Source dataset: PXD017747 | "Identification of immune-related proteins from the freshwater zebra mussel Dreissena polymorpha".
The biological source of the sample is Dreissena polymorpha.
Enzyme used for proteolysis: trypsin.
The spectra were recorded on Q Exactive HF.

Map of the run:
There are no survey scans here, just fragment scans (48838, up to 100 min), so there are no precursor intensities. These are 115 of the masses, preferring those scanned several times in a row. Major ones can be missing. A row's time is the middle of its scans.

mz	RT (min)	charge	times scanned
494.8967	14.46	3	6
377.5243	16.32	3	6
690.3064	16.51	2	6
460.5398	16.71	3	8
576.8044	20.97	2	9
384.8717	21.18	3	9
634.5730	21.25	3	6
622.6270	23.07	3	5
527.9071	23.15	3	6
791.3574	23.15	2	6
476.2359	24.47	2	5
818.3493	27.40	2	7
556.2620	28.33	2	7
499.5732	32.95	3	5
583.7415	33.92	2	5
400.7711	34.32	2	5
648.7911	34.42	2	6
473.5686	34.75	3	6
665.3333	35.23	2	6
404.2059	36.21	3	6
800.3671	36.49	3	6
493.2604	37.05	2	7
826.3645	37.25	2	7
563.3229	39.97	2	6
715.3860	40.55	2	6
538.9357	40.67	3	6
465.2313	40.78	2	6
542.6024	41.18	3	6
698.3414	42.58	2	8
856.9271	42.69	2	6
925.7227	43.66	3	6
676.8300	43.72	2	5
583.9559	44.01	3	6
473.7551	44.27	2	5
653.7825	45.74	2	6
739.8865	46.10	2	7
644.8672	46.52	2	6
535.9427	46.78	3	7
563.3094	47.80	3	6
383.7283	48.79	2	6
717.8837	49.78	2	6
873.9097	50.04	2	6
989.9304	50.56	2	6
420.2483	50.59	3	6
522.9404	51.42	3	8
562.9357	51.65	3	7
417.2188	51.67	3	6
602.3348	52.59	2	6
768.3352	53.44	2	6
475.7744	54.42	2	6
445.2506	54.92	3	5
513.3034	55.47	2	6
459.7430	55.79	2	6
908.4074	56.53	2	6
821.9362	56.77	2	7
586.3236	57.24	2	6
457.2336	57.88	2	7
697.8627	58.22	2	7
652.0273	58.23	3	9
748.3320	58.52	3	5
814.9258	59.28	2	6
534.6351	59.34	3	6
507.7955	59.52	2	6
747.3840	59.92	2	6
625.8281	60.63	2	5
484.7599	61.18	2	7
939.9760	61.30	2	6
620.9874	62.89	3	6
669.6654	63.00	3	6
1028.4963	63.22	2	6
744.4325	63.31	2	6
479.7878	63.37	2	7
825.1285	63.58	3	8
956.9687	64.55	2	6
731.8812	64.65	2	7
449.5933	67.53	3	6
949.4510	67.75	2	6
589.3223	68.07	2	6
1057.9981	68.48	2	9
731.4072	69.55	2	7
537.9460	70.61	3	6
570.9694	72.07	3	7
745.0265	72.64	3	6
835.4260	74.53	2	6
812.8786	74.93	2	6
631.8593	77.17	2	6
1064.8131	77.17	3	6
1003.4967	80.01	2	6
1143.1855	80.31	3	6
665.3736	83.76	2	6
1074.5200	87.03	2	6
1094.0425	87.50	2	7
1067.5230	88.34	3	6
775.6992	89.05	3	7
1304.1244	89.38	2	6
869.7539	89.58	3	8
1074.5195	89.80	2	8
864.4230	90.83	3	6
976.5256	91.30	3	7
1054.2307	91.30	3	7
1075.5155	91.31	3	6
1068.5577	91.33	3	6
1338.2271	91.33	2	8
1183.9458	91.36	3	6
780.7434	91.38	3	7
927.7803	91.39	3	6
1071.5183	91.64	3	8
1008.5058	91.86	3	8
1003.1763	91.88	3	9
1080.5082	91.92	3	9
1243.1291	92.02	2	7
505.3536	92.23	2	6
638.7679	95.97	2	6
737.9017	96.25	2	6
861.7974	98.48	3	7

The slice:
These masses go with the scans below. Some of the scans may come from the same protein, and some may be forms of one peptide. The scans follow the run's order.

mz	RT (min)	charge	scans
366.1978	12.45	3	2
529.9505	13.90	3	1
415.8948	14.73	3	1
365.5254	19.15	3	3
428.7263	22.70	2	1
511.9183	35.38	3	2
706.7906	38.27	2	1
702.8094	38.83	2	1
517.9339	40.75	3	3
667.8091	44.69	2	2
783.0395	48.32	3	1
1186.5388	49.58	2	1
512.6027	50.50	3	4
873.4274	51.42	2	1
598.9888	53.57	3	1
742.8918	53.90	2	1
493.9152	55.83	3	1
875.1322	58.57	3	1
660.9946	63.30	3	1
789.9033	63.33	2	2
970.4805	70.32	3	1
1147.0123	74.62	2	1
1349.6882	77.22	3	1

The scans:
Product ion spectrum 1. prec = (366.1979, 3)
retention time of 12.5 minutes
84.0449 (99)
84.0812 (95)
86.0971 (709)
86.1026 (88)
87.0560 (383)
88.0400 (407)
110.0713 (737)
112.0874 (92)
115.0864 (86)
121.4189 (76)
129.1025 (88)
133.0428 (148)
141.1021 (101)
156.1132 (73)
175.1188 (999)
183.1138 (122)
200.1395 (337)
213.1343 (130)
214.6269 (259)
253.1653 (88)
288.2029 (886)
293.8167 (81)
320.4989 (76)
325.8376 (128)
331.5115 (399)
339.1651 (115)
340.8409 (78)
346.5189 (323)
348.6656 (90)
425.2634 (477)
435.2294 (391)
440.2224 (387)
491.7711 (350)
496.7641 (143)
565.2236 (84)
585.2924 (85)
Rank 1: NLRQC(cam)HIR (almost certain, 99%)
Source protein: Vitellogenin domain-containing protein (DPMN_192633, A0A9D4BFA6)
Peak identities:
- y1, 175.12
- y2, 288.20
- y3, 425.26
- y3^2, 213.13
- y4, 585.29
- y6^2, 435.23
- y7^2, 491.77
- y5-NH3^2, 348.67
- a1, 87.06
- a2, 200.14
- immonium Q-NH3, 84.04
- immonium L/I, 86.10
- immonium H, 110.07
- immonium R-NH3, 112.09
- immonium C(cam), 133.04

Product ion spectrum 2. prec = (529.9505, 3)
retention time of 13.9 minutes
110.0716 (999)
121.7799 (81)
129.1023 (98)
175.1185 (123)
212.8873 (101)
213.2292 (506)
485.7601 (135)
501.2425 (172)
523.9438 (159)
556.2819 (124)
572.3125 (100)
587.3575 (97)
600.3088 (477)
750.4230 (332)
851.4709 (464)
Rank 1: ERNTVHTYK(cam)NLR (more likely than not, 70%)
Source protein: Vitellogenin domain-containing protein (DPMN_192633, A0A9D4BFA6), if the peptide is right
Peak identities:
- y1, 175.12
- y4, 587.36
- y5, 750.42
- y6, 851.47
- b4, 501.24
- b5, 600.31
- y7-H2O^2, 485.76
- a5, 572.31
- precursor-H2O^3, 523.94
- immonium H, 110.07

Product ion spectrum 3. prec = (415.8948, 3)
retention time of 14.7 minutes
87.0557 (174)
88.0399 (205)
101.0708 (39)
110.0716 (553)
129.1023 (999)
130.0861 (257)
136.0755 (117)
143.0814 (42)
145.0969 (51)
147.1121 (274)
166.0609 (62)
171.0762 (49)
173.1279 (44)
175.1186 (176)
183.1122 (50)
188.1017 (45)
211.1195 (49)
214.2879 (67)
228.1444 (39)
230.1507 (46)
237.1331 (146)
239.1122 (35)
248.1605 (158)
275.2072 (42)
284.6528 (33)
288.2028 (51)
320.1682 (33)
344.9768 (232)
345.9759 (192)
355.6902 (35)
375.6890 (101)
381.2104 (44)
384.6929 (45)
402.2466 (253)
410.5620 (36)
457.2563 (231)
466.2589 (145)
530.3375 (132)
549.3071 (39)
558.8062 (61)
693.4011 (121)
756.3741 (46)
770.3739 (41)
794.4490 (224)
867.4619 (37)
Rank 1: NTVHTYKNLR (almost certain, 99%)
Source protein: Vitellogenin domain-containing protein (DPMN_192633, A0A9D4BFA6)
Peak identities:
- y1, 175.12
- y2, 288.20
- y3, 402.25
- y4, 530.34
- y5, 693.40
- y6, 794.45
- y7^2, 466.26
- y7-H2O^2, 457.26
- a1, 87.06
- a2, 188.10
- immonium H, 110.07
- immonium Y, 136.08

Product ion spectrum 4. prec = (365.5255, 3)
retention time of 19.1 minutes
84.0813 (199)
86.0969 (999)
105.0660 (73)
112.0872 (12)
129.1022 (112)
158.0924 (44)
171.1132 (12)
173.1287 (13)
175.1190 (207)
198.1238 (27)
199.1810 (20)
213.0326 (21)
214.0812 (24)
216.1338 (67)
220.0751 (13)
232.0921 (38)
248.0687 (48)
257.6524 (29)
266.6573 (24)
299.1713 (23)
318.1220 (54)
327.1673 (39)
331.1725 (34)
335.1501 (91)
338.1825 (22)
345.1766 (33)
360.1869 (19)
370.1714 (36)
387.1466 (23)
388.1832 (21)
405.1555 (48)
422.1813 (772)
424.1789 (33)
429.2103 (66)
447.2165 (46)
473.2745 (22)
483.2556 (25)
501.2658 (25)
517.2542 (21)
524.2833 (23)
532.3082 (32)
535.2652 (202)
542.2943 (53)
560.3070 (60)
Rank 1: SKSGSLISC(cam)R (almost certain, 99%)
Source protein: Vitellogenin domain-containing protein (DPMN_192633, A0A9D4BFA6)
Peak identities:
- y1, 175.12
- y2, 335.15
- y3, 422.18
- y4, 535.27
- b2, 216.13
- b4, 360.19
- b5, 447.22
- b6, 560.31
- y1-NH3, 158.09
- y2-NH3, 318.12
- y3-NH3, 405.16
- y4-H2O, 517.25
- b2-H2O, 198.12
- b5-H2O, 429.21
- b6-H2O, 542.29
- a6, 532.31
- int SGS-H2O, 214.08
- int SC(cam)-CO, 220.08
- int SGS, 232.09
- int SC(cam), 248.07
- int SGSL, 345.18
- immonium K-NH3, 84.08
- immonium L/I, 86.10
- immonium R-NH3, 112.09

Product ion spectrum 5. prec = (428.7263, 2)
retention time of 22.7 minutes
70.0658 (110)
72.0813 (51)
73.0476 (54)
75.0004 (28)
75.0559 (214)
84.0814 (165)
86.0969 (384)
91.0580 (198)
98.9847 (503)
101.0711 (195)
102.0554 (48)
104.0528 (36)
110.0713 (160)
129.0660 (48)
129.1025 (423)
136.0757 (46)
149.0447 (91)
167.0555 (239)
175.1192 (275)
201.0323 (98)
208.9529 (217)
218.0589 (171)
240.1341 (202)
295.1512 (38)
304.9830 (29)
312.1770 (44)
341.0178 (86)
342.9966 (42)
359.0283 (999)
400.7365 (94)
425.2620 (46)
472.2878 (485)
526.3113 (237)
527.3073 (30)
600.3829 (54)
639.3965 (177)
Rank 1: GC(cam)LTLHR (almost certain, 99%)
Source protein: glutamine--fructose-6-phosphate transaminase (isomerizing) (DPMN_029945, A0A9D4RHL1)
Peak identities:
- y1, 175.12
- y2, 312.18
- y3, 425.26
- y4, 526.31
- y5, 639.40
- b2, 218.06
- y2-NH3, 295.15
- immonium L/I, 86.10
- immonium H, 110.07

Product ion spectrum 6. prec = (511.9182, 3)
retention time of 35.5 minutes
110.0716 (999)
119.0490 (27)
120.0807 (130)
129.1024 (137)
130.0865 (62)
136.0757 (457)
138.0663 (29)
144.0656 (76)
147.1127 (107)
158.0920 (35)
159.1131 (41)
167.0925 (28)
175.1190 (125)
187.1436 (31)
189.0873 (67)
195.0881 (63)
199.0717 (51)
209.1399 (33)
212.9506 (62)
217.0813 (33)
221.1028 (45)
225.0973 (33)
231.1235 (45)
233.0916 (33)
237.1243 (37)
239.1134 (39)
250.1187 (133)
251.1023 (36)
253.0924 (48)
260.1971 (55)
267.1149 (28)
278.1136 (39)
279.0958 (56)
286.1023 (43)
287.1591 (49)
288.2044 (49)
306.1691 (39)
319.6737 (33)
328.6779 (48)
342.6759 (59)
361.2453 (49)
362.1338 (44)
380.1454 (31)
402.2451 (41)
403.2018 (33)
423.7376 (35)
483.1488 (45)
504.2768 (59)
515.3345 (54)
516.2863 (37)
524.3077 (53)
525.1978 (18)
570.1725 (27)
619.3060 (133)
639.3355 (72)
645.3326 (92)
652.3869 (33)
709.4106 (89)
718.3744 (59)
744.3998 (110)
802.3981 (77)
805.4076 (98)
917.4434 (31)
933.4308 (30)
Rank 1: AKHTYMYDYTIK (almost certain, 99%)
Source protein: Vitellogenin domain-containing protein (DPMN_192633, A0A9D4BFA6)
Peak identities:
- y1, 147.11
- y2, 260.20
- y3, 361.25
- y4, 524.31
- y5, 639.34
- y6, 802.40
- y7, 933.43
- y1-H2O, 129.10
- y1-NH3, 130.09
- int HT-H2O, 221.10
- int HT, 239.11
- int YD-CO, 251.10
- int YD, 279.10
- int DYT-H2O, 362.13
- int DYT, 380.15
- immonium H, 110.07
- immonium Y, 136.08

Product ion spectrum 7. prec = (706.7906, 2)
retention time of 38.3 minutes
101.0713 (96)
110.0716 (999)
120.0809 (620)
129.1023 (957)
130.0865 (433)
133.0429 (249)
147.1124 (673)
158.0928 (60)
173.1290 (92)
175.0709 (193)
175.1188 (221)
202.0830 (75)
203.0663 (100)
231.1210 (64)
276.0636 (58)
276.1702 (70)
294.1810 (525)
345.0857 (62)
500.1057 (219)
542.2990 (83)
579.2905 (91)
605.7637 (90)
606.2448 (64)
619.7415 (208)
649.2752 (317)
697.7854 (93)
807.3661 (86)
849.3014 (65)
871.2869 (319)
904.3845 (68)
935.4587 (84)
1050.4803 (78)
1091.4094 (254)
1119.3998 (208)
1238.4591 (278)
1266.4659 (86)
Rank 1: DSC(cam)DKQDTFFK, carrying a sodium ion in place of a proton (+21.982 Da) at an undetermined site (highly likely, 90%)
Source protein: Vitellogenin domain-containing protein (DPMN_192633, A0A9D4BFA6)
Peak identities:
- y1, 147.11
- y2, 294.18
- y4, 542.30
- y6, 807.37
- y7, 935.46
- y8, 1050.48
- y9^2, 605.76
- y10^2, 649.28
- b2, 203.07
- b7, 871.29
- b9, 1119.40
- b10, 1266.47
- y1-H2O, 129.10
- y1-NH3, 130.09
- y2-H2O, 276.17
- b3-H2O, 345.09
- a2, 175.07
- a9, 1091.41
- precursor-H2O^2, 697.79
- int C(cam)D, 276.06
- immonium Q, 101.07
- immonium F, 120.08
- immonium C(cam), 133.04

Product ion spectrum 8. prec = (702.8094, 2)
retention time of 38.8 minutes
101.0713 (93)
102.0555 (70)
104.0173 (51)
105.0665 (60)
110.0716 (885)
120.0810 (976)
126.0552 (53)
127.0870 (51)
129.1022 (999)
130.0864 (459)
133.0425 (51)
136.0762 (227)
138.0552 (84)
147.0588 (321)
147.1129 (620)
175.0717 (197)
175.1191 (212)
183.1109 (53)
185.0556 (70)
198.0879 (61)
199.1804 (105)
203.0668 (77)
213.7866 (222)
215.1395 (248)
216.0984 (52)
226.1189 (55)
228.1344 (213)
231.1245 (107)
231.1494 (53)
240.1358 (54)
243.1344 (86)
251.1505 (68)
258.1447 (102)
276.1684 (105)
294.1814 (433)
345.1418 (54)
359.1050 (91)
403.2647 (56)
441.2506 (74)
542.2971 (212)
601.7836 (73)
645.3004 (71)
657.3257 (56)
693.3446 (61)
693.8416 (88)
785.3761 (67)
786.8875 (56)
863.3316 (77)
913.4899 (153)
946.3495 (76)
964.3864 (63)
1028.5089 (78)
Against scan 7, this peptide measures about 7.96 Da lighter. The peaks in common include scan 7's b2, y1, y2 and y4. Shifted by that mass, divided by the ion's charge: scan 7's b7 to 863.33, y9^2 to 601.78, y10^2 to 645.30.
Rank 1: DSC(pam)DKQDTFFK (highly likely, 90%)
Source protein: Vitellogenin domain-containing protein (DPMN_192633, A0A9D4BFA6)
Peak identities:
- y1, 147.11
- y2, 294.18
- y3, 441.25
- y4, 542.30
- y5, 657.33
- y6, 785.38
- y7, 913.49
- y8, 1028.51
- y9^2, 601.78
- y10^2, 645.30
- b2, 203.07
- b7, 863.33
- b8, 964.39
- y1-H2O, 129.10
- y1-NH3, 130.09
- b2-H2O, 185.06
- b3-H2O, 359.11
- b8-H2O, 946.35
- a2, 175.07
- int QDT, 345.14
- immonium Q, 101.07
- immonium F, 120.08

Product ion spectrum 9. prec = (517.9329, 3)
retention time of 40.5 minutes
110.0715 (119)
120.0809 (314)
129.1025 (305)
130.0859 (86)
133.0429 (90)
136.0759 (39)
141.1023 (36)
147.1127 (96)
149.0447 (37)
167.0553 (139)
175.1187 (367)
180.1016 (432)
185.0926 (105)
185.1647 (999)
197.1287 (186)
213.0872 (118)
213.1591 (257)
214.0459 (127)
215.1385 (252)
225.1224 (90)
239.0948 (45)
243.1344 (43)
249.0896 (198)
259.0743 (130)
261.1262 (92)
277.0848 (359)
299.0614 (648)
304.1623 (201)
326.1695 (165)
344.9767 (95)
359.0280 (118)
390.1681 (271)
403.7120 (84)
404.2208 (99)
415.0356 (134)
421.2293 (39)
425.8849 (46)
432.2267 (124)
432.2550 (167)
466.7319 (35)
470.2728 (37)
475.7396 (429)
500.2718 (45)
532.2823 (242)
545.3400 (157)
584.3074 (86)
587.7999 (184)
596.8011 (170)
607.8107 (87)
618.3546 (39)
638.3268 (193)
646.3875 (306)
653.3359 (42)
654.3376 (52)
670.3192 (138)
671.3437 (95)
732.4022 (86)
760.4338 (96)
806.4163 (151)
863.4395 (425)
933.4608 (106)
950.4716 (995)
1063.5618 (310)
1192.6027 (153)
Rank 1: VLM(ox)ELSGC(cam)TLKER (almost certain, 99%)
Source protein: Vitellogenin domain-containing protein (DPMN_192633, A0A9D4BFA6)
Peak identities:
- y1, 175.12
- y2, 304.16
- y3, 432.26
- y4, 545.34
- y5, 646.39
- y6, 806.42
- y6^2, 403.71
- y7, 863.44
- y7^2, 432.23
- y8, 950.47
- y8^2, 475.74
- y9, 1063.56
- y9^2, 532.28
- y10, 1192.60
- y10^2, 596.80
- y11^2, 670.32
- b2, 213.16
- y8-H2O^2, 466.73
- y10-H2O^2, 587.80
- b5-H2O, 584.31
- b6-H2O, 671.34
- a2, 185.16
- int TL-H2O, 197.13
- int TL, 215.14
- int EL-H2O, 225.12
- int EL, 243.13
- int M(ox)E-CO, 249.09
- int M(ox)E-H2O, 259.07
- int LM(ox), 261.13
- int M(ox)E, 277.08
- int LM(ox)E, 390.17
- immonium C(cam), 133.04

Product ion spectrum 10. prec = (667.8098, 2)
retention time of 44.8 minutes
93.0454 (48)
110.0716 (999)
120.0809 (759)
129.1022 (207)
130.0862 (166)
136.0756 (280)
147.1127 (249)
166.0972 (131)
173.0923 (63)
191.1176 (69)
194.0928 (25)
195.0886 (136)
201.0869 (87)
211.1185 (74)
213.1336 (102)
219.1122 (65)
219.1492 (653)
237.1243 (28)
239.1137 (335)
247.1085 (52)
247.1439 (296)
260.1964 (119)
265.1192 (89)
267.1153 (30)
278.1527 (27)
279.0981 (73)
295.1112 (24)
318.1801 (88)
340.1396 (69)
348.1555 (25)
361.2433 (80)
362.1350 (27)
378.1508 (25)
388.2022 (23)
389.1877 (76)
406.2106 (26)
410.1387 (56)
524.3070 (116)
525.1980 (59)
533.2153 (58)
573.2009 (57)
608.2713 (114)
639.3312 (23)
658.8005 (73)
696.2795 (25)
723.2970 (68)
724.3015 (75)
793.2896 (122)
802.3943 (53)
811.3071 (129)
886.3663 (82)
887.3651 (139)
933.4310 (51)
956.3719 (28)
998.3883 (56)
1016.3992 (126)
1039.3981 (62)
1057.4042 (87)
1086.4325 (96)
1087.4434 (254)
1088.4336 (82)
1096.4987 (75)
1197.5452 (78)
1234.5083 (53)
Compared with scan 6, this peptide measures about 199.13 Da lighter. Recurring here: that scan's y1, y2, y3, y4, y5, y6 and y7.
Rank 1: HTYMYDYTIK (almost certain, 99%)
Source protein: Vitellogenin domain-containing protein (DPMN_192633, A0A9D4BFA6)
Peak identities:
- y1, 147.11
- y2, 260.20
- y3, 361.24
- y4, 524.31
- y5, 639.33
- y6, 802.39
- y7, 933.43
- y8, 1096.50
- y9, 1197.55
- b2, 239.11
- b4, 533.22
- b5, 696.28
- b6, 811.31
- y1-H2O, 129.10
- y1-NH3, 130.09
- b6-H2O, 793.29
- b8-H2O, 1057.40
- a2, 211.12
- precursor-H2O^2, 658.80
- int TY-CO, 237.12
- int TY-H2O, 247.11
- int TY, 265.12
- int YM-CO, 267.12
- int YD, 279.10
- int YM, 295.11
- int MYD, 410.14
- int YMYD, 573.20
- immonium H, 110.07
- immonium Y, 136.08
Probably mixed in: VFAEYDSDQMK [z=2] - b2 247.14, y2 278.15, b3 318.18, y3 406.21, y5 608.27, y6 723.30, y9 1086.43

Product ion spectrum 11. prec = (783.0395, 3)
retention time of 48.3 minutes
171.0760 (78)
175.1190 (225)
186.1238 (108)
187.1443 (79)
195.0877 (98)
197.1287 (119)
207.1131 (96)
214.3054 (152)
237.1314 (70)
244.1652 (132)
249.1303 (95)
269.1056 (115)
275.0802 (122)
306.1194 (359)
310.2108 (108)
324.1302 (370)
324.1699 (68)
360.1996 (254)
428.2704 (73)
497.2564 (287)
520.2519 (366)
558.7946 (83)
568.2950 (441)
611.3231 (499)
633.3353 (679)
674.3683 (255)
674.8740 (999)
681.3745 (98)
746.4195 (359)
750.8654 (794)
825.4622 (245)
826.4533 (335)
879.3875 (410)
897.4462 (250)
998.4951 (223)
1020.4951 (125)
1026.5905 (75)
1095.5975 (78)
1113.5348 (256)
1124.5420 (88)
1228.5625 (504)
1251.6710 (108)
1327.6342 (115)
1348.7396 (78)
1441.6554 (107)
Rank 1: HGEPVIIC(cam)NVDDTDTIAHANR (almost certain, 99%)
Source protein: glutamine--fructose-6-phosphate transaminase (isomerizing) (DPMN_029945, A0A9D4RHL1)
Peak identities:
- y1, 175.12
- y3, 360.20
- y4, 497.26
- y4^2, 249.13
- y5, 568.30
- y6, 681.37
- y8, 897.45
- y9, 998.50
- y10, 1113.53
- y11, 1228.56
- y12, 1327.63
- y13, 1441.66
- b2, 195.09
- b3, 324.13
- b5, 520.25
- b6, 633.34
- b7, 746.42
- b9, 1020.50
- b3-H2O, 306.12
- int PV, 197.13
- int C(cam)N, 275.08
- int PVI, 310.21

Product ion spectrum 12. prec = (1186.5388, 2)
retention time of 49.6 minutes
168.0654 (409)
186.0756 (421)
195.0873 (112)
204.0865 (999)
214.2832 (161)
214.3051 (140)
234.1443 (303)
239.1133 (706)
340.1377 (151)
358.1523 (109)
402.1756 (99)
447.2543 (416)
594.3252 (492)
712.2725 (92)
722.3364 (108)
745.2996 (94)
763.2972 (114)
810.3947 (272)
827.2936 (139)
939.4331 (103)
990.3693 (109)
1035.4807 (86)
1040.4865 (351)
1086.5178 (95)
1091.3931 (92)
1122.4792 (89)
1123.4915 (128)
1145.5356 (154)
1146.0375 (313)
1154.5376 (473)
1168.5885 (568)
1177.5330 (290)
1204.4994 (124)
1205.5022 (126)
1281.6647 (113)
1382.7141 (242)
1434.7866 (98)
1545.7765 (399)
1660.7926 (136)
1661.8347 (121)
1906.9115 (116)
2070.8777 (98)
Rank 1: HTYM(ox)YDYTIKTESEFGGVSK (almost certain, 99%)
Source protein: Vitellogenin domain-containing protein (DPMN_192633, A0A9D4BFA6)
Peak identities:
- y2, 234.14
- y5, 447.25
- y6, 594.33
- y8, 810.39
- y9, 939.43
- y10, 1040.49
- y11, 1168.59
- y12, 1281.66
- y13, 1382.71
- y14, 1545.78
- y15, 1660.79
- b2, 239.11
- b3, 402.18
- b5, 712.27
- b6, 827.29
- b7, 990.37
- b9, 1204.50
- y17-CH4SO, 1906.91
- b6-CH4SO, 763.30
- precursor-CH4SO^2, 1154.54
- precursor-H2O^2, 1177.53
- b9+i, 1205.50

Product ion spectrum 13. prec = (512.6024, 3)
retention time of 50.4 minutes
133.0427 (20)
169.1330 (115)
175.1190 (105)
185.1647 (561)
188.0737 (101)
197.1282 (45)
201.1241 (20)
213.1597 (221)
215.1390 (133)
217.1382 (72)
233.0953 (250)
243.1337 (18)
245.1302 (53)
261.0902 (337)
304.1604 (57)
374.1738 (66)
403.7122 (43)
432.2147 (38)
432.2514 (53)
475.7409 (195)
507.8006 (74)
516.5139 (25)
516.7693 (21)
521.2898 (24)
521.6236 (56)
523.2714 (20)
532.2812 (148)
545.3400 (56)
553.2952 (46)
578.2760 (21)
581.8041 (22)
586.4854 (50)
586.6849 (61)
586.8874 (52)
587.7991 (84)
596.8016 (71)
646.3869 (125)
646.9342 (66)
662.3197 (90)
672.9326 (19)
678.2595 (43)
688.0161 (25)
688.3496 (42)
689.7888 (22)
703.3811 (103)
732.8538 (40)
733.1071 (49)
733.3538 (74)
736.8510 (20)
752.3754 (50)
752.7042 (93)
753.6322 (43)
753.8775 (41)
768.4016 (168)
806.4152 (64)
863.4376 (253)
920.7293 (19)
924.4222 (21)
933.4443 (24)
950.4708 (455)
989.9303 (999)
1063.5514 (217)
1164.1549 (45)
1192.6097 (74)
Compared with scan 9, this peptide measures about 15.99 Da lighter. Recurring here: that scan's y6, y6^2, y7, y8, y8^2, y9, y9^2 and y10^2. Shifted by that mass, divided by the ion's charge: that scan's y11^2 to 662.32.
Rank 1: VLMELSGC(cam)TLKER (almost certain, 99%)
Source protein: Vitellogenin domain-containing protein (DPMN_192633, A0A9D4BFA6)
Peak identities:
- y1, 175.12
- y2, 304.16
- y3, 432.25
- y4, 545.34
- y5, 646.39
- y6, 806.42
- y6^2, 403.71
- y7, 863.44
- y8, 950.47
- y8^2, 475.74
- y9, 1063.55
- y9^2, 532.28
- y10^2, 596.80
- y11^2, 662.32
- b2, 213.16
- y8-NH3, 933.44
- y9-H2O^2, 523.27
- y10-H2O^2, 587.80
- a2, 185.16
- precursor^2, 768.40
- int TL-H2O, 197.13
- int LS, 201.12
- int TL, 215.14
- int LM-CO, 217.14
- int ME-CO, 233.10
- int EL, 243.13
- int LM, 245.13
- int ME, 261.09
- int LME, 374.17
- immonium C(cam), 133.04

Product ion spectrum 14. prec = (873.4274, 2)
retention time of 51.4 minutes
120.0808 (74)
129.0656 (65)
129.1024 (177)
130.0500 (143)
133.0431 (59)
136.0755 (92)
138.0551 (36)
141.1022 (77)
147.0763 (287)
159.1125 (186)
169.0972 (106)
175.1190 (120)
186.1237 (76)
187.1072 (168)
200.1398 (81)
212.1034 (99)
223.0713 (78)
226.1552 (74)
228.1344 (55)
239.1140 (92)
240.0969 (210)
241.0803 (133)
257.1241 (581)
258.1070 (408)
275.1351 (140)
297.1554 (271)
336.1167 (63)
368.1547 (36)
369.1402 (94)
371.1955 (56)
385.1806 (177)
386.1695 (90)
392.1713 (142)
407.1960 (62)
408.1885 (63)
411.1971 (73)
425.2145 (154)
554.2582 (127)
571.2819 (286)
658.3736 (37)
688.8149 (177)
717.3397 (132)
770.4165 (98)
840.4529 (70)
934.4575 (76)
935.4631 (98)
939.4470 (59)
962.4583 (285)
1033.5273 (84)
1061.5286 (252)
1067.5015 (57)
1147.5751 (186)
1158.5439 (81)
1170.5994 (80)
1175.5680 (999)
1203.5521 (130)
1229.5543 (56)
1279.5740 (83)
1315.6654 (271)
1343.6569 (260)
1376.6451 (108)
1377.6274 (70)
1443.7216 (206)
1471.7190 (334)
Rank 1: YGDVLREEVNPAQQQ (almost certain, 99%)
Source protein: Uncharacterized protein (DPMN_045065, A0A9D4I114)
Peak identities:
- y1, 147.08
- y2, 275.14
- y5, 571.28
- b3, 336.12
- b8, 962.46
- b9, 1061.53
- b10, 1175.57
- b12, 1343.66
- b13, 1471.72
- y1-H2O, 129.07
- y1-NH3, 130.05
- y2-H2O, 257.12
- y2-NH3, 258.11
- y3-H2O, 385.18
- y3-NH3, 386.17
- y5-NH3, 554.26
- b10-NH3, 1158.54
- a8, 934.46
- a9, 1033.53
- a10, 1147.58
- a12, 1315.67
- a13, 1443.72
- int PA-CO, 141.10
- int PA, 169.10
- int NP, 212.10
- int PAQ, 297.16
- int NPAQ, 411.20
- int PAQQ, 425.21
- immonium Y, 136.08

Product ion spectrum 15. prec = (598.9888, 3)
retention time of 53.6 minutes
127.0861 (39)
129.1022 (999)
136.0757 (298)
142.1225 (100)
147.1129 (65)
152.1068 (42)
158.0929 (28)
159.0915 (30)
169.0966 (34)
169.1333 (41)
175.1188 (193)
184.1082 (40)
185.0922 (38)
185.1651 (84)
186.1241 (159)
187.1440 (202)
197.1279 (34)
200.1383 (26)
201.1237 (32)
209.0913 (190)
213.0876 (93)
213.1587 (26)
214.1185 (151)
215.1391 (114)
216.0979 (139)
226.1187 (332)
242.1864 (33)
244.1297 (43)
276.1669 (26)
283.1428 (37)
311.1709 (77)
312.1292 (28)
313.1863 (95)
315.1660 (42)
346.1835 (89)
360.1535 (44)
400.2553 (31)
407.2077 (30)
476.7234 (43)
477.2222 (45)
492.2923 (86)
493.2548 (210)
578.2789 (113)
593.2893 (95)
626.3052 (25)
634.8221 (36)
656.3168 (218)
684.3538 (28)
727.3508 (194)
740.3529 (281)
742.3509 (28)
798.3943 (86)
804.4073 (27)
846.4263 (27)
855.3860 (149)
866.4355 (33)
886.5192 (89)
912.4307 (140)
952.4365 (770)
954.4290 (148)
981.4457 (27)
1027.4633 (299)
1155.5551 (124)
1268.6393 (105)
Rank 1: LTNVVLKDNAAYFNGR (almost certain, 99%)
Source protein: Chitin-binding type-2 domain-containing protein (DPMN_012693, A0A9D4N697)
Peak identities:
- y1, 175.12
- y3, 346.18
- y4, 493.25
- y5, 656.32
- y6, 727.35
- y7, 798.39
- y8, 912.43
- y9, 1027.46
- y10, 1155.56
- y10^2, 578.28
- y11, 1268.64
- y11^2, 634.82
- y12^2, 684.35
- b2, 215.14
- y1-NH3, 158.09
- y11-NH3^2, 626.31
- b2-H2O, 197.13
- b3-H2O, 311.17
- a2, 187.14
- int NVV, 313.19
- int TNV, 315.17
- immonium Y, 136.08

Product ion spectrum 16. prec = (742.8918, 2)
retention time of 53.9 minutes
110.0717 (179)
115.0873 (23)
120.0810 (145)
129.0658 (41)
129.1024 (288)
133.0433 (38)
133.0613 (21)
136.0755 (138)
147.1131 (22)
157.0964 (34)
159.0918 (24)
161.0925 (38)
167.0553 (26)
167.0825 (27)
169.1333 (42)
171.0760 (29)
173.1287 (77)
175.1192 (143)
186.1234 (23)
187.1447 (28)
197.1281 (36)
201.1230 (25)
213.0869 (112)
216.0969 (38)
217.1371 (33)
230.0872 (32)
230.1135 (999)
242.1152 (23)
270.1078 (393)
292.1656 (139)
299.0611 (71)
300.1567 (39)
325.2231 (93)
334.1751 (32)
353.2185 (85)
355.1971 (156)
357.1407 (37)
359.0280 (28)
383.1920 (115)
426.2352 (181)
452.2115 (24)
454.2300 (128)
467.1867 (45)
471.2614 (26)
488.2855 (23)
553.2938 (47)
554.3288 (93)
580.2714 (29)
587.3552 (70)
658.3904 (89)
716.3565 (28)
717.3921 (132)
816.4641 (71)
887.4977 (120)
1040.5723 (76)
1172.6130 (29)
Rank 1: GASPGDIAVYKPVPN (almost certain, 99%)
Source protein: Vitellogenin domain-containing protein (DPMN_192633, A0A9D4BFA6)
Peak identities:
- y1, 133.06
- y2, 230.11
- y4, 426.24
- y5, 554.33
- y6, 717.39
- y7, 816.46
- y8, 887.50
- b2, 129.07
- b3, 216.10
- y2-NH3, 213.09
- b6-H2O, 467.19
- b7-H2O, 580.27
- int PV-CO, 169.13
- int PV, 197.13
- int SPG, 242.12
- int PGD, 270.11
- int YK, 292.17
- int DIA, 300.16
- int KPV, 325.22
- int AVY, 334.18
- int SPGD, 357.14
- int PGDI, 383.19
- int PGDIA, 454.23
- int VYKP, 488.29
- int PGDIAV, 553.29
- immonium Y, 136.08

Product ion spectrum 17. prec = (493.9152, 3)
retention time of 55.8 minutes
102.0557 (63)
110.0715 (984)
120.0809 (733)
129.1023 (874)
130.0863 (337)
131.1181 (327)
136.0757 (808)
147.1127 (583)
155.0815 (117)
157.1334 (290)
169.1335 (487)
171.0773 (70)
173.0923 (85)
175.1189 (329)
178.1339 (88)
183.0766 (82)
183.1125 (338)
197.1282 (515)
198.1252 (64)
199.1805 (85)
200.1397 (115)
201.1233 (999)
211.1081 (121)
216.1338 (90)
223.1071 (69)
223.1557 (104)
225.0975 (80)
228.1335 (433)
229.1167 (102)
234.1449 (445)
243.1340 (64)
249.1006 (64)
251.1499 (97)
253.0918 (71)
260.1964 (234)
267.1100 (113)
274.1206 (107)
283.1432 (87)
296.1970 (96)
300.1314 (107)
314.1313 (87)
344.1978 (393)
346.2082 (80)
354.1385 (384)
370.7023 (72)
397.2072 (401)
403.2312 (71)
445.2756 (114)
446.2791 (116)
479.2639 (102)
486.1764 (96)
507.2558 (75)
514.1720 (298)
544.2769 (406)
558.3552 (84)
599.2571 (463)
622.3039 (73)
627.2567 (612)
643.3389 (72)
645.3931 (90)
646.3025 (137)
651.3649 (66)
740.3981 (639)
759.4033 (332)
Rank 1: LC(cam)TDHIPVFYSK (almost certain, 99%)
Source protein: glutamine--fructose-6-phosphate transaminase (isomerizing) (DPMN_029945, A0A9D4RHL1)
Peak identities:
- y1, 147.11
- y2, 234.14
- y3, 397.21
- y4, 544.28
- y5, 643.34
- y6, 740.40
- y6^2, 370.70
- b2, 274.12
- b5, 627.26
- b5^2, 314.13
- y1-H2O, 129.10
- y1-NH3, 130.09
- y2-H2O, 216.13
- a5, 599.26
- int PVF, 344.20
- int TDH, 354.14
- int C(cam)TDH, 514.17
- immonium H, 110.07
- immonium F, 120.08
- immonium Y, 136.08

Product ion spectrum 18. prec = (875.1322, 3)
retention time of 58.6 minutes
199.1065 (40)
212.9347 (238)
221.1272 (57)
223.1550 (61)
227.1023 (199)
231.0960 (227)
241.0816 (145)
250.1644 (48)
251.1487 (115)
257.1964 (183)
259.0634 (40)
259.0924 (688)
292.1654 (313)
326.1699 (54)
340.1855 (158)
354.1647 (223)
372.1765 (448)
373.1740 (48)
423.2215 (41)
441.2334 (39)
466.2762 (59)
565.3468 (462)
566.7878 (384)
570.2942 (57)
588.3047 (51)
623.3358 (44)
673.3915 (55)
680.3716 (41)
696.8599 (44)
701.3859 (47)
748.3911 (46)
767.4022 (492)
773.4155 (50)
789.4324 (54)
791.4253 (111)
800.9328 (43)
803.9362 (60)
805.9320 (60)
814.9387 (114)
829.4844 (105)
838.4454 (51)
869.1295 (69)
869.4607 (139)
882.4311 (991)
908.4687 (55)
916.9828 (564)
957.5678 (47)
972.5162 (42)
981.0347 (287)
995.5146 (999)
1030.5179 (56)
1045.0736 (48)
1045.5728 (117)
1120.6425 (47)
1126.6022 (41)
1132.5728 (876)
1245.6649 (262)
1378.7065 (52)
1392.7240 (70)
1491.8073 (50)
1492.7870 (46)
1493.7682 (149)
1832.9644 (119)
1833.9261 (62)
Rank 1: none found

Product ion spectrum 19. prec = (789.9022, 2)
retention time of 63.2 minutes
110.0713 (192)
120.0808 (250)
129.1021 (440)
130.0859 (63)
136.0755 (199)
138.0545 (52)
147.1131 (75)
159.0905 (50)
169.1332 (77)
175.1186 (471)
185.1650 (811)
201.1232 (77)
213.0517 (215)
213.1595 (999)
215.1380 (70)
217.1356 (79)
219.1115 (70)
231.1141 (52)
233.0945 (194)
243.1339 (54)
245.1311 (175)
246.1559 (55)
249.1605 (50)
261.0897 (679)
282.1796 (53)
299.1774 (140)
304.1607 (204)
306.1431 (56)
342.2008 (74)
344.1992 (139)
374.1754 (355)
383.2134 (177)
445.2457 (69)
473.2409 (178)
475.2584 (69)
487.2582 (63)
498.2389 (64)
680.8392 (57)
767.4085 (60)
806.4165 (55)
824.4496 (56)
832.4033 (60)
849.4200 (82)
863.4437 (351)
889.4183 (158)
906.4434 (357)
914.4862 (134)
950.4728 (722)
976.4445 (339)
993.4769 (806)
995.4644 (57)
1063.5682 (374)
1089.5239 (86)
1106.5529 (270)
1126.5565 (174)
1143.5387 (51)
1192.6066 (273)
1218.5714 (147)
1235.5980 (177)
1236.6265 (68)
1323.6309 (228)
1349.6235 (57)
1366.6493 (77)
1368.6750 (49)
Against scan 13, this peptide measures about 43.00 Da heavier. Shared peaks include that scan's b2, y1 and y2. Shifted by that mass: scan 13's y3 to 475.26, y6 to 849.42, y7 to 906.44, y8 to 993.48, y9 to 1106.55.
Rank 1: VLMELSGC(cam)TLK(carb)ER (highly likely, 90%)
Source protein: Vitellogenin domain-containing protein (DPMN_192633, A0A9D4BFA6)
Peak identities:
- y1, 175.12
- y2, 304.16
- y3, 475.26
- y6, 849.42
- y7, 906.44
- y8, 993.48
- y9, 1106.55
- y10, 1235.60
- y11, 1366.65
- b2, 213.16
- b3, 344.20
- b4, 473.24
- y6-NH3, 832.40
- y7-NH3, 889.42
- y8-NH3, 976.44
- y9-NH3, 1089.52
- y10-NH3, 1218.57
- y11-NH3, 1349.62
- a2, 185.17
- a4, 445.25
- int LS, 201.12
- int TL, 215.14
- int LM-CO, 217.14
- int ME-CO, 233.09
- int EL, 243.13
- int LM, 245.13
- int ME, 261.09
- int LME, 374.18
- int LMEL, 487.26

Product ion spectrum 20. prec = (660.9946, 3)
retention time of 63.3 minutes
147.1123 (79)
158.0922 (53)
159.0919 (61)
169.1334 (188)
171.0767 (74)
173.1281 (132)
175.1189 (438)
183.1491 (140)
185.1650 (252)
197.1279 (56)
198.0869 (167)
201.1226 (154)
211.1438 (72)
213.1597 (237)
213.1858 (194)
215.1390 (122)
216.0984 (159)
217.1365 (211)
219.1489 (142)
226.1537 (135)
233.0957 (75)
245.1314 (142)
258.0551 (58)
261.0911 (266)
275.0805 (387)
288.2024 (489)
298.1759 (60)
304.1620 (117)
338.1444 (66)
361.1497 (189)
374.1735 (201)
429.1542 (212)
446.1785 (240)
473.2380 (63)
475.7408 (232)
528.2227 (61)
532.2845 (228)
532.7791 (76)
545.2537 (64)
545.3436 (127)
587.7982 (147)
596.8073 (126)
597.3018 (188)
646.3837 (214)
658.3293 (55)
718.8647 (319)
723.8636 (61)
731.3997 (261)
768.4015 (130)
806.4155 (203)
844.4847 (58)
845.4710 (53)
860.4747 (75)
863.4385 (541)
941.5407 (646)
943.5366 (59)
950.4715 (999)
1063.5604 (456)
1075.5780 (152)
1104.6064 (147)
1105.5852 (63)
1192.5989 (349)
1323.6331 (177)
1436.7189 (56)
Relative to scan 13, the neutral mass is about 445.18 Da heavier. Shared peaks include scan 13's y5, y6, y7, y8, y8^2, y9, y9^2 and y10^2. Moved by the same mass: scan 13's b2 to 658.33 (b5 here).
Rank 1: NC(cam)K(carb)VLMELSGC(cam)TLKER (highly likely, 90%)
Source protein: Vitellogenin domain-containing protein (DPMN_192633, A0A9D4BFA6)
Peak identities:
- y1, 175.12
- y2, 304.16
- y4, 545.34
- y5, 646.38
- y6, 806.42
- y7, 863.44
- y8, 950.47
- y8^2, 475.74
- y9, 1063.56
- y9^2, 532.28
- y10, 1192.60
- y10^2, 596.81
- y11, 1323.63
- y12, 1436.72
- y12^2, 718.86
- y13^2, 768.40
- b2, 275.08
- b3, 446.18
- b4, 545.25
- b5, 658.33
- y1-NH3, 158.09
- y10-H2O^2, 587.80
- b2-NH3, 258.06
- b3-NH3, 429.15
- b4-NH3, 528.22
- int LS-CO, 173.13
- int VL-CO, 185.17
- int TL-H2O, 197.13
- int LS, 201.12
- int VL, 213.16
- int TL, 215.14
- int LM-CO, 217.14
- int ME-CO, 233.10
- int LM, 245.13
- int ME, 261.09
- int LME, 374.17

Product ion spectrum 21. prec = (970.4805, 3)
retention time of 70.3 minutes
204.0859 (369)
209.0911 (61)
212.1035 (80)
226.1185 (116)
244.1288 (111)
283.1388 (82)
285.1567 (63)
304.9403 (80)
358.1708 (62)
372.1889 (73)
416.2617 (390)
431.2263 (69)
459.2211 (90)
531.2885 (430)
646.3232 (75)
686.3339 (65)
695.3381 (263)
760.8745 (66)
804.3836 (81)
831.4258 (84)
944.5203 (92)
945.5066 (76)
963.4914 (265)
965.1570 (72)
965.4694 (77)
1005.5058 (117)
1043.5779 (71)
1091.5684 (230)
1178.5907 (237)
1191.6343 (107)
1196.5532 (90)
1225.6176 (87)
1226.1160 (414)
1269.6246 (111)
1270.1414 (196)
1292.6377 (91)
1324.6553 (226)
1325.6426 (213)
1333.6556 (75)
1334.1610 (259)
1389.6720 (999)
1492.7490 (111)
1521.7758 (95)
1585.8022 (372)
Rank 1: DKGASPGDIAVYKPVPNSQGFLDDLQR and a sodium ion in place of a proton (+21.982 Da), position not fixed by the fragments (highly likely, 90%)
Source protein: Vitellogenin domain-containing protein (DPMN_192633, A0A9D4BFA6)
Peak identities:
- y3, 416.26
- y4, 531.29
- y5, 646.32
- y8, 963.49
- y9, 1091.57
- y10, 1178.59
- y11, 1292.64
- y12, 1389.67
- y12^2, 695.34
- y14, 1585.80
- y22^2, 1226.12
- y23^2, 1269.62
- y25^2, 1333.66
- b2, 244.13
- b4, 372.19
- b5, 459.22
- b12, 1196.55
- b13, 1324.66
- b15^2, 760.87
- y12-H2O^2, 686.33
- b2-H2O, 226.12
- b3-H2O, 283.14
- b19-NH3^2, 965.47
- a5, 431.23
- int PN, 212.10

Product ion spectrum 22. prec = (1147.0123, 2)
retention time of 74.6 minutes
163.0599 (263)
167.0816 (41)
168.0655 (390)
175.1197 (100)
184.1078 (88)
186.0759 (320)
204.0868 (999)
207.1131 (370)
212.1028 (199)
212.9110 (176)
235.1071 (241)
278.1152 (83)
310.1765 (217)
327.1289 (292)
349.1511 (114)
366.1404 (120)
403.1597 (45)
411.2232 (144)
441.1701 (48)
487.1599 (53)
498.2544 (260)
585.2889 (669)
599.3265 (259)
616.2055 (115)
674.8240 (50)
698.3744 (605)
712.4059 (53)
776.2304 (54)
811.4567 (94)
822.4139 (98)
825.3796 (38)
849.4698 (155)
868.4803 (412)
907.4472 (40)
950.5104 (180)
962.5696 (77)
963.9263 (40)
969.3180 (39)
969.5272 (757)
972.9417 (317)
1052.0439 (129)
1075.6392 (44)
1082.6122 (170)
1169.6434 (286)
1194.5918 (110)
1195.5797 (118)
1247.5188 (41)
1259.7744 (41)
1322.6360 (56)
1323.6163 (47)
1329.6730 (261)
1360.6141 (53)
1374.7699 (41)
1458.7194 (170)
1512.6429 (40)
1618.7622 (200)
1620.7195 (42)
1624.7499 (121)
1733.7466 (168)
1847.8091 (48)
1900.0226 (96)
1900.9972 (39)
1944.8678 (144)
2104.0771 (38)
Rank 1: AYNPNDC(cam)EC(cam)SITGIISSTYK (almost certain, 99%)
Source protein: Chitin-binding type-2 domain-containing protein (DPMN_012693, A0A9D4N697)
Peak identities:
- y2, 310.18
- y3, 411.22
- y4, 498.25
- y5, 585.29
- y6, 698.37
- y7, 811.46
- y8, 868.48
- y9, 969.53
- y10, 1082.61
- y11, 1169.64
- y12, 1329.67
- y13, 1458.72
- y14, 1618.76
- y16, 1847.81
- y17, 1944.87
- y17^2, 972.94
- b2, 235.11
- b3, 349.15
- y17-H2O^2, 963.93
- a2, 207.11
- int NP-CO, 184.11
- int NP, 212.10
- int YN, 278.12
- int PND, 327.13
- int NPND, 441.17
- int PNDC(cam), 487.16
- int PNDC(cam)E, 616.21
- int PNDC(cam)EC(cam), 776.23

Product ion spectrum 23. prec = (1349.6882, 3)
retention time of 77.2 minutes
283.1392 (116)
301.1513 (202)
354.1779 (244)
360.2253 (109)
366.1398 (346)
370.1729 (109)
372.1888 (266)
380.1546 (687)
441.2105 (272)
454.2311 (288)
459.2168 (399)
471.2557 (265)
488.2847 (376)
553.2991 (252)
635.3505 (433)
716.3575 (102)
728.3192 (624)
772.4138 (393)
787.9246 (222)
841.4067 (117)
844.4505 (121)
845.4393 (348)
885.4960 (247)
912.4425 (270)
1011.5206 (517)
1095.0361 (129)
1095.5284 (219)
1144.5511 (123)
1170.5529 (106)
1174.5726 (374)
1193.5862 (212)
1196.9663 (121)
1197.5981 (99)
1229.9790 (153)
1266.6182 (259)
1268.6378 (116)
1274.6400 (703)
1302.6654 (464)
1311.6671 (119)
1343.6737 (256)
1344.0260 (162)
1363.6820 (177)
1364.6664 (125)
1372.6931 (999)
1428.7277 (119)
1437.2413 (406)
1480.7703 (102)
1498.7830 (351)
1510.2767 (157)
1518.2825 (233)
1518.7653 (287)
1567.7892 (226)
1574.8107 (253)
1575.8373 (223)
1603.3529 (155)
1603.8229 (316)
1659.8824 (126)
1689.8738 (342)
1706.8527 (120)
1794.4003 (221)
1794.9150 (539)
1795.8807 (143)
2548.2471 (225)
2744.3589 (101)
Rank 1: DKGASPGDIAVYKPVPNSQGFLDDLQRYELHFQVNK picked at isotope +1 (highly likely, 90%)
Source protein: Vitellogenin domain-containing protein (DPMN_192633, A0A9D4BFA6)
Peak identities:
- y3, 360.23
- y4, 488.28
- y5, 635.35
- y6, 772.41
- y7, 885.50
- y12^2, 787.92
- y13, 1689.87
- y13^2, 845.44
- y21, 2548.25
- y21^2, 1274.64
- y23, 2744.36
- y23^2, 1372.69
- y25^2, 1518.28
- y26^2, 1567.79
- y27^2, 1603.35
- y28^2, 1659.88
- y31^2, 1794.40
- b3, 301.15
- b4, 372.19
- b5, 459.22
- b8, 728.32
- b9, 841.41
- b10, 912.44
- b11, 1011.52
- b12, 1174.57
- b13, 1302.67
- b15, 1498.78
- y4-NH3, 471.26
- y23-H2O^2, 1363.68
- b3-H2O, 283.14
- b4-H2O, 354.18
- b5-H2O, 441.21
- b15-H2O, 1480.77
- precursor-NH3^3, 1343.67
- int PGDIA, 454.23
- int PGDIAV, 553.30
- y31^2+i, 1794.92

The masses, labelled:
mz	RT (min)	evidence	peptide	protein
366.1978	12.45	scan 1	NLRQC(cam)HIR	Vitellogenin domain-containing protein (A0A9D4BFA6)
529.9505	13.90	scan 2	ERNTVHTYK(cam)NLR (uncertain)	Vitellogenin domain-containing protein (A0A9D4BFA6), if the peptide is right
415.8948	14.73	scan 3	NTVHTYKNLR	Vitellogenin domain-containing protein (A0A9D4BFA6)
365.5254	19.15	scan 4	SKSGSLISC(cam)R	Vitellogenin domain-containing protein (A0A9D4BFA6)
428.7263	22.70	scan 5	GC(cam)LTLHR	glutamine--fructose-6-phosphate transaminase (isomerizing) (A0A9D4RHL1)
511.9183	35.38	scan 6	AKHTYMYDYTIK	Vitellogenin domain-containing protein (A0A9D4BFA6)
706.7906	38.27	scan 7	DSC(cam)DKQDTFFK and a sodium ion in place of a proton (+21.982 Da), position not fixed by the fragments	Vitellogenin domain-containing protein (A0A9D4BFA6)
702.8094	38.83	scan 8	DSC(pam)DKQDTFFK	Vitellogenin domain-containing protein (A0A9D4BFA6)
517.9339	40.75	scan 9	VLM(ox)ELSGC(cam)TLKER	Vitellogenin domain-containing protein (A0A9D4BFA6)
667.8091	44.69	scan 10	HTYMYDYTIK	Vitellogenin domain-containing protein (A0A9D4BFA6)
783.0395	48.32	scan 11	HGEPVIIC(cam)NVDDTDTIAHANR	glutamine--fructose-6-phosphate transaminase (isomerizing) (A0A9D4RHL1)
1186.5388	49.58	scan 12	HTYM(ox)YDYTIKTESEFGGVSK	Vitellogenin domain-containing protein (A0A9D4BFA6)
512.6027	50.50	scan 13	VLMELSGC(cam)TLKER	Vitellogenin domain-containing protein (A0A9D4BFA6)
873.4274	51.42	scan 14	YGDVLREEVNPAQQQ	Uncharacterized protein (A0A9D4I114)
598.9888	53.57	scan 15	LTNVVLKDNAAYFNGR	Chitin-binding type-2 domain-containing protein (A0A9D4N697)
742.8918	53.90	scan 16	GASPGDIAVYKPVPN	Vitellogenin domain-containing protein (A0A9D4BFA6)
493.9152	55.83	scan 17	LC(cam)TDHIPVFYSK	glutamine--fructose-6-phosphate transaminase (isomerizing) (A0A9D4RHL1)
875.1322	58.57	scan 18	unknown	-
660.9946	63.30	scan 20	NC(cam)K(carb)VLMELSGC(cam)TLKER	Vitellogenin domain-containing protein (A0A9D4BFA6)
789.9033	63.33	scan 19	VLMELSGC(cam)TLK(carb)ER	Vitellogenin domain-containing protein (A0A9D4BFA6)
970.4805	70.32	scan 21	DKGASPGDIAVYKPVPNSQGFLDDLQR with a sodium ion in place of a proton (+21.982 Da); the site is not settled	Vitellogenin domain-containing protein (A0A9D4BFA6)
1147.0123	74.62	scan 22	AYNPNDC(cam)EC(cam)SITGIISSTYK	Chitin-binding type-2 domain-containing protein (A0A9D4N697)
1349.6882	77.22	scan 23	DKGASPGDIAVYKPVPNSQGFLDDLQRYELHFQVNK picked at isotope +1	Vitellogenin domain-containing protein (A0A9D4BFA6)

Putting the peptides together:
- Scans 1, 3, 4, 6, 7, 8, 9, 10, 12, 13, 16, 19, 20, 21 and 23: 12 peptides of Vitellogenin domain-containing protein (DPMN_192633, A0A9D4BFA6). These scans cover residues 36-78, 86-137 and 201-215 of its 1555 residues. Scan 2 may belong here too.
- Scans 5, 11 and 17: 3 peptides of glutamine--fructose-6-phosphate transaminase (isomerizing) (DPMN_029945, A0A9D4RHL1). These scans cover residues 174-185, 257-263 and 596-616 of its 663 residues.
- Scans 15 and 22: 2 peptides of Chitin-binding type-2 domain-containing protein (DPMN_012693, A0A9D4N697). These scans cover residues 186-205 and 231-246 of its 401 residues.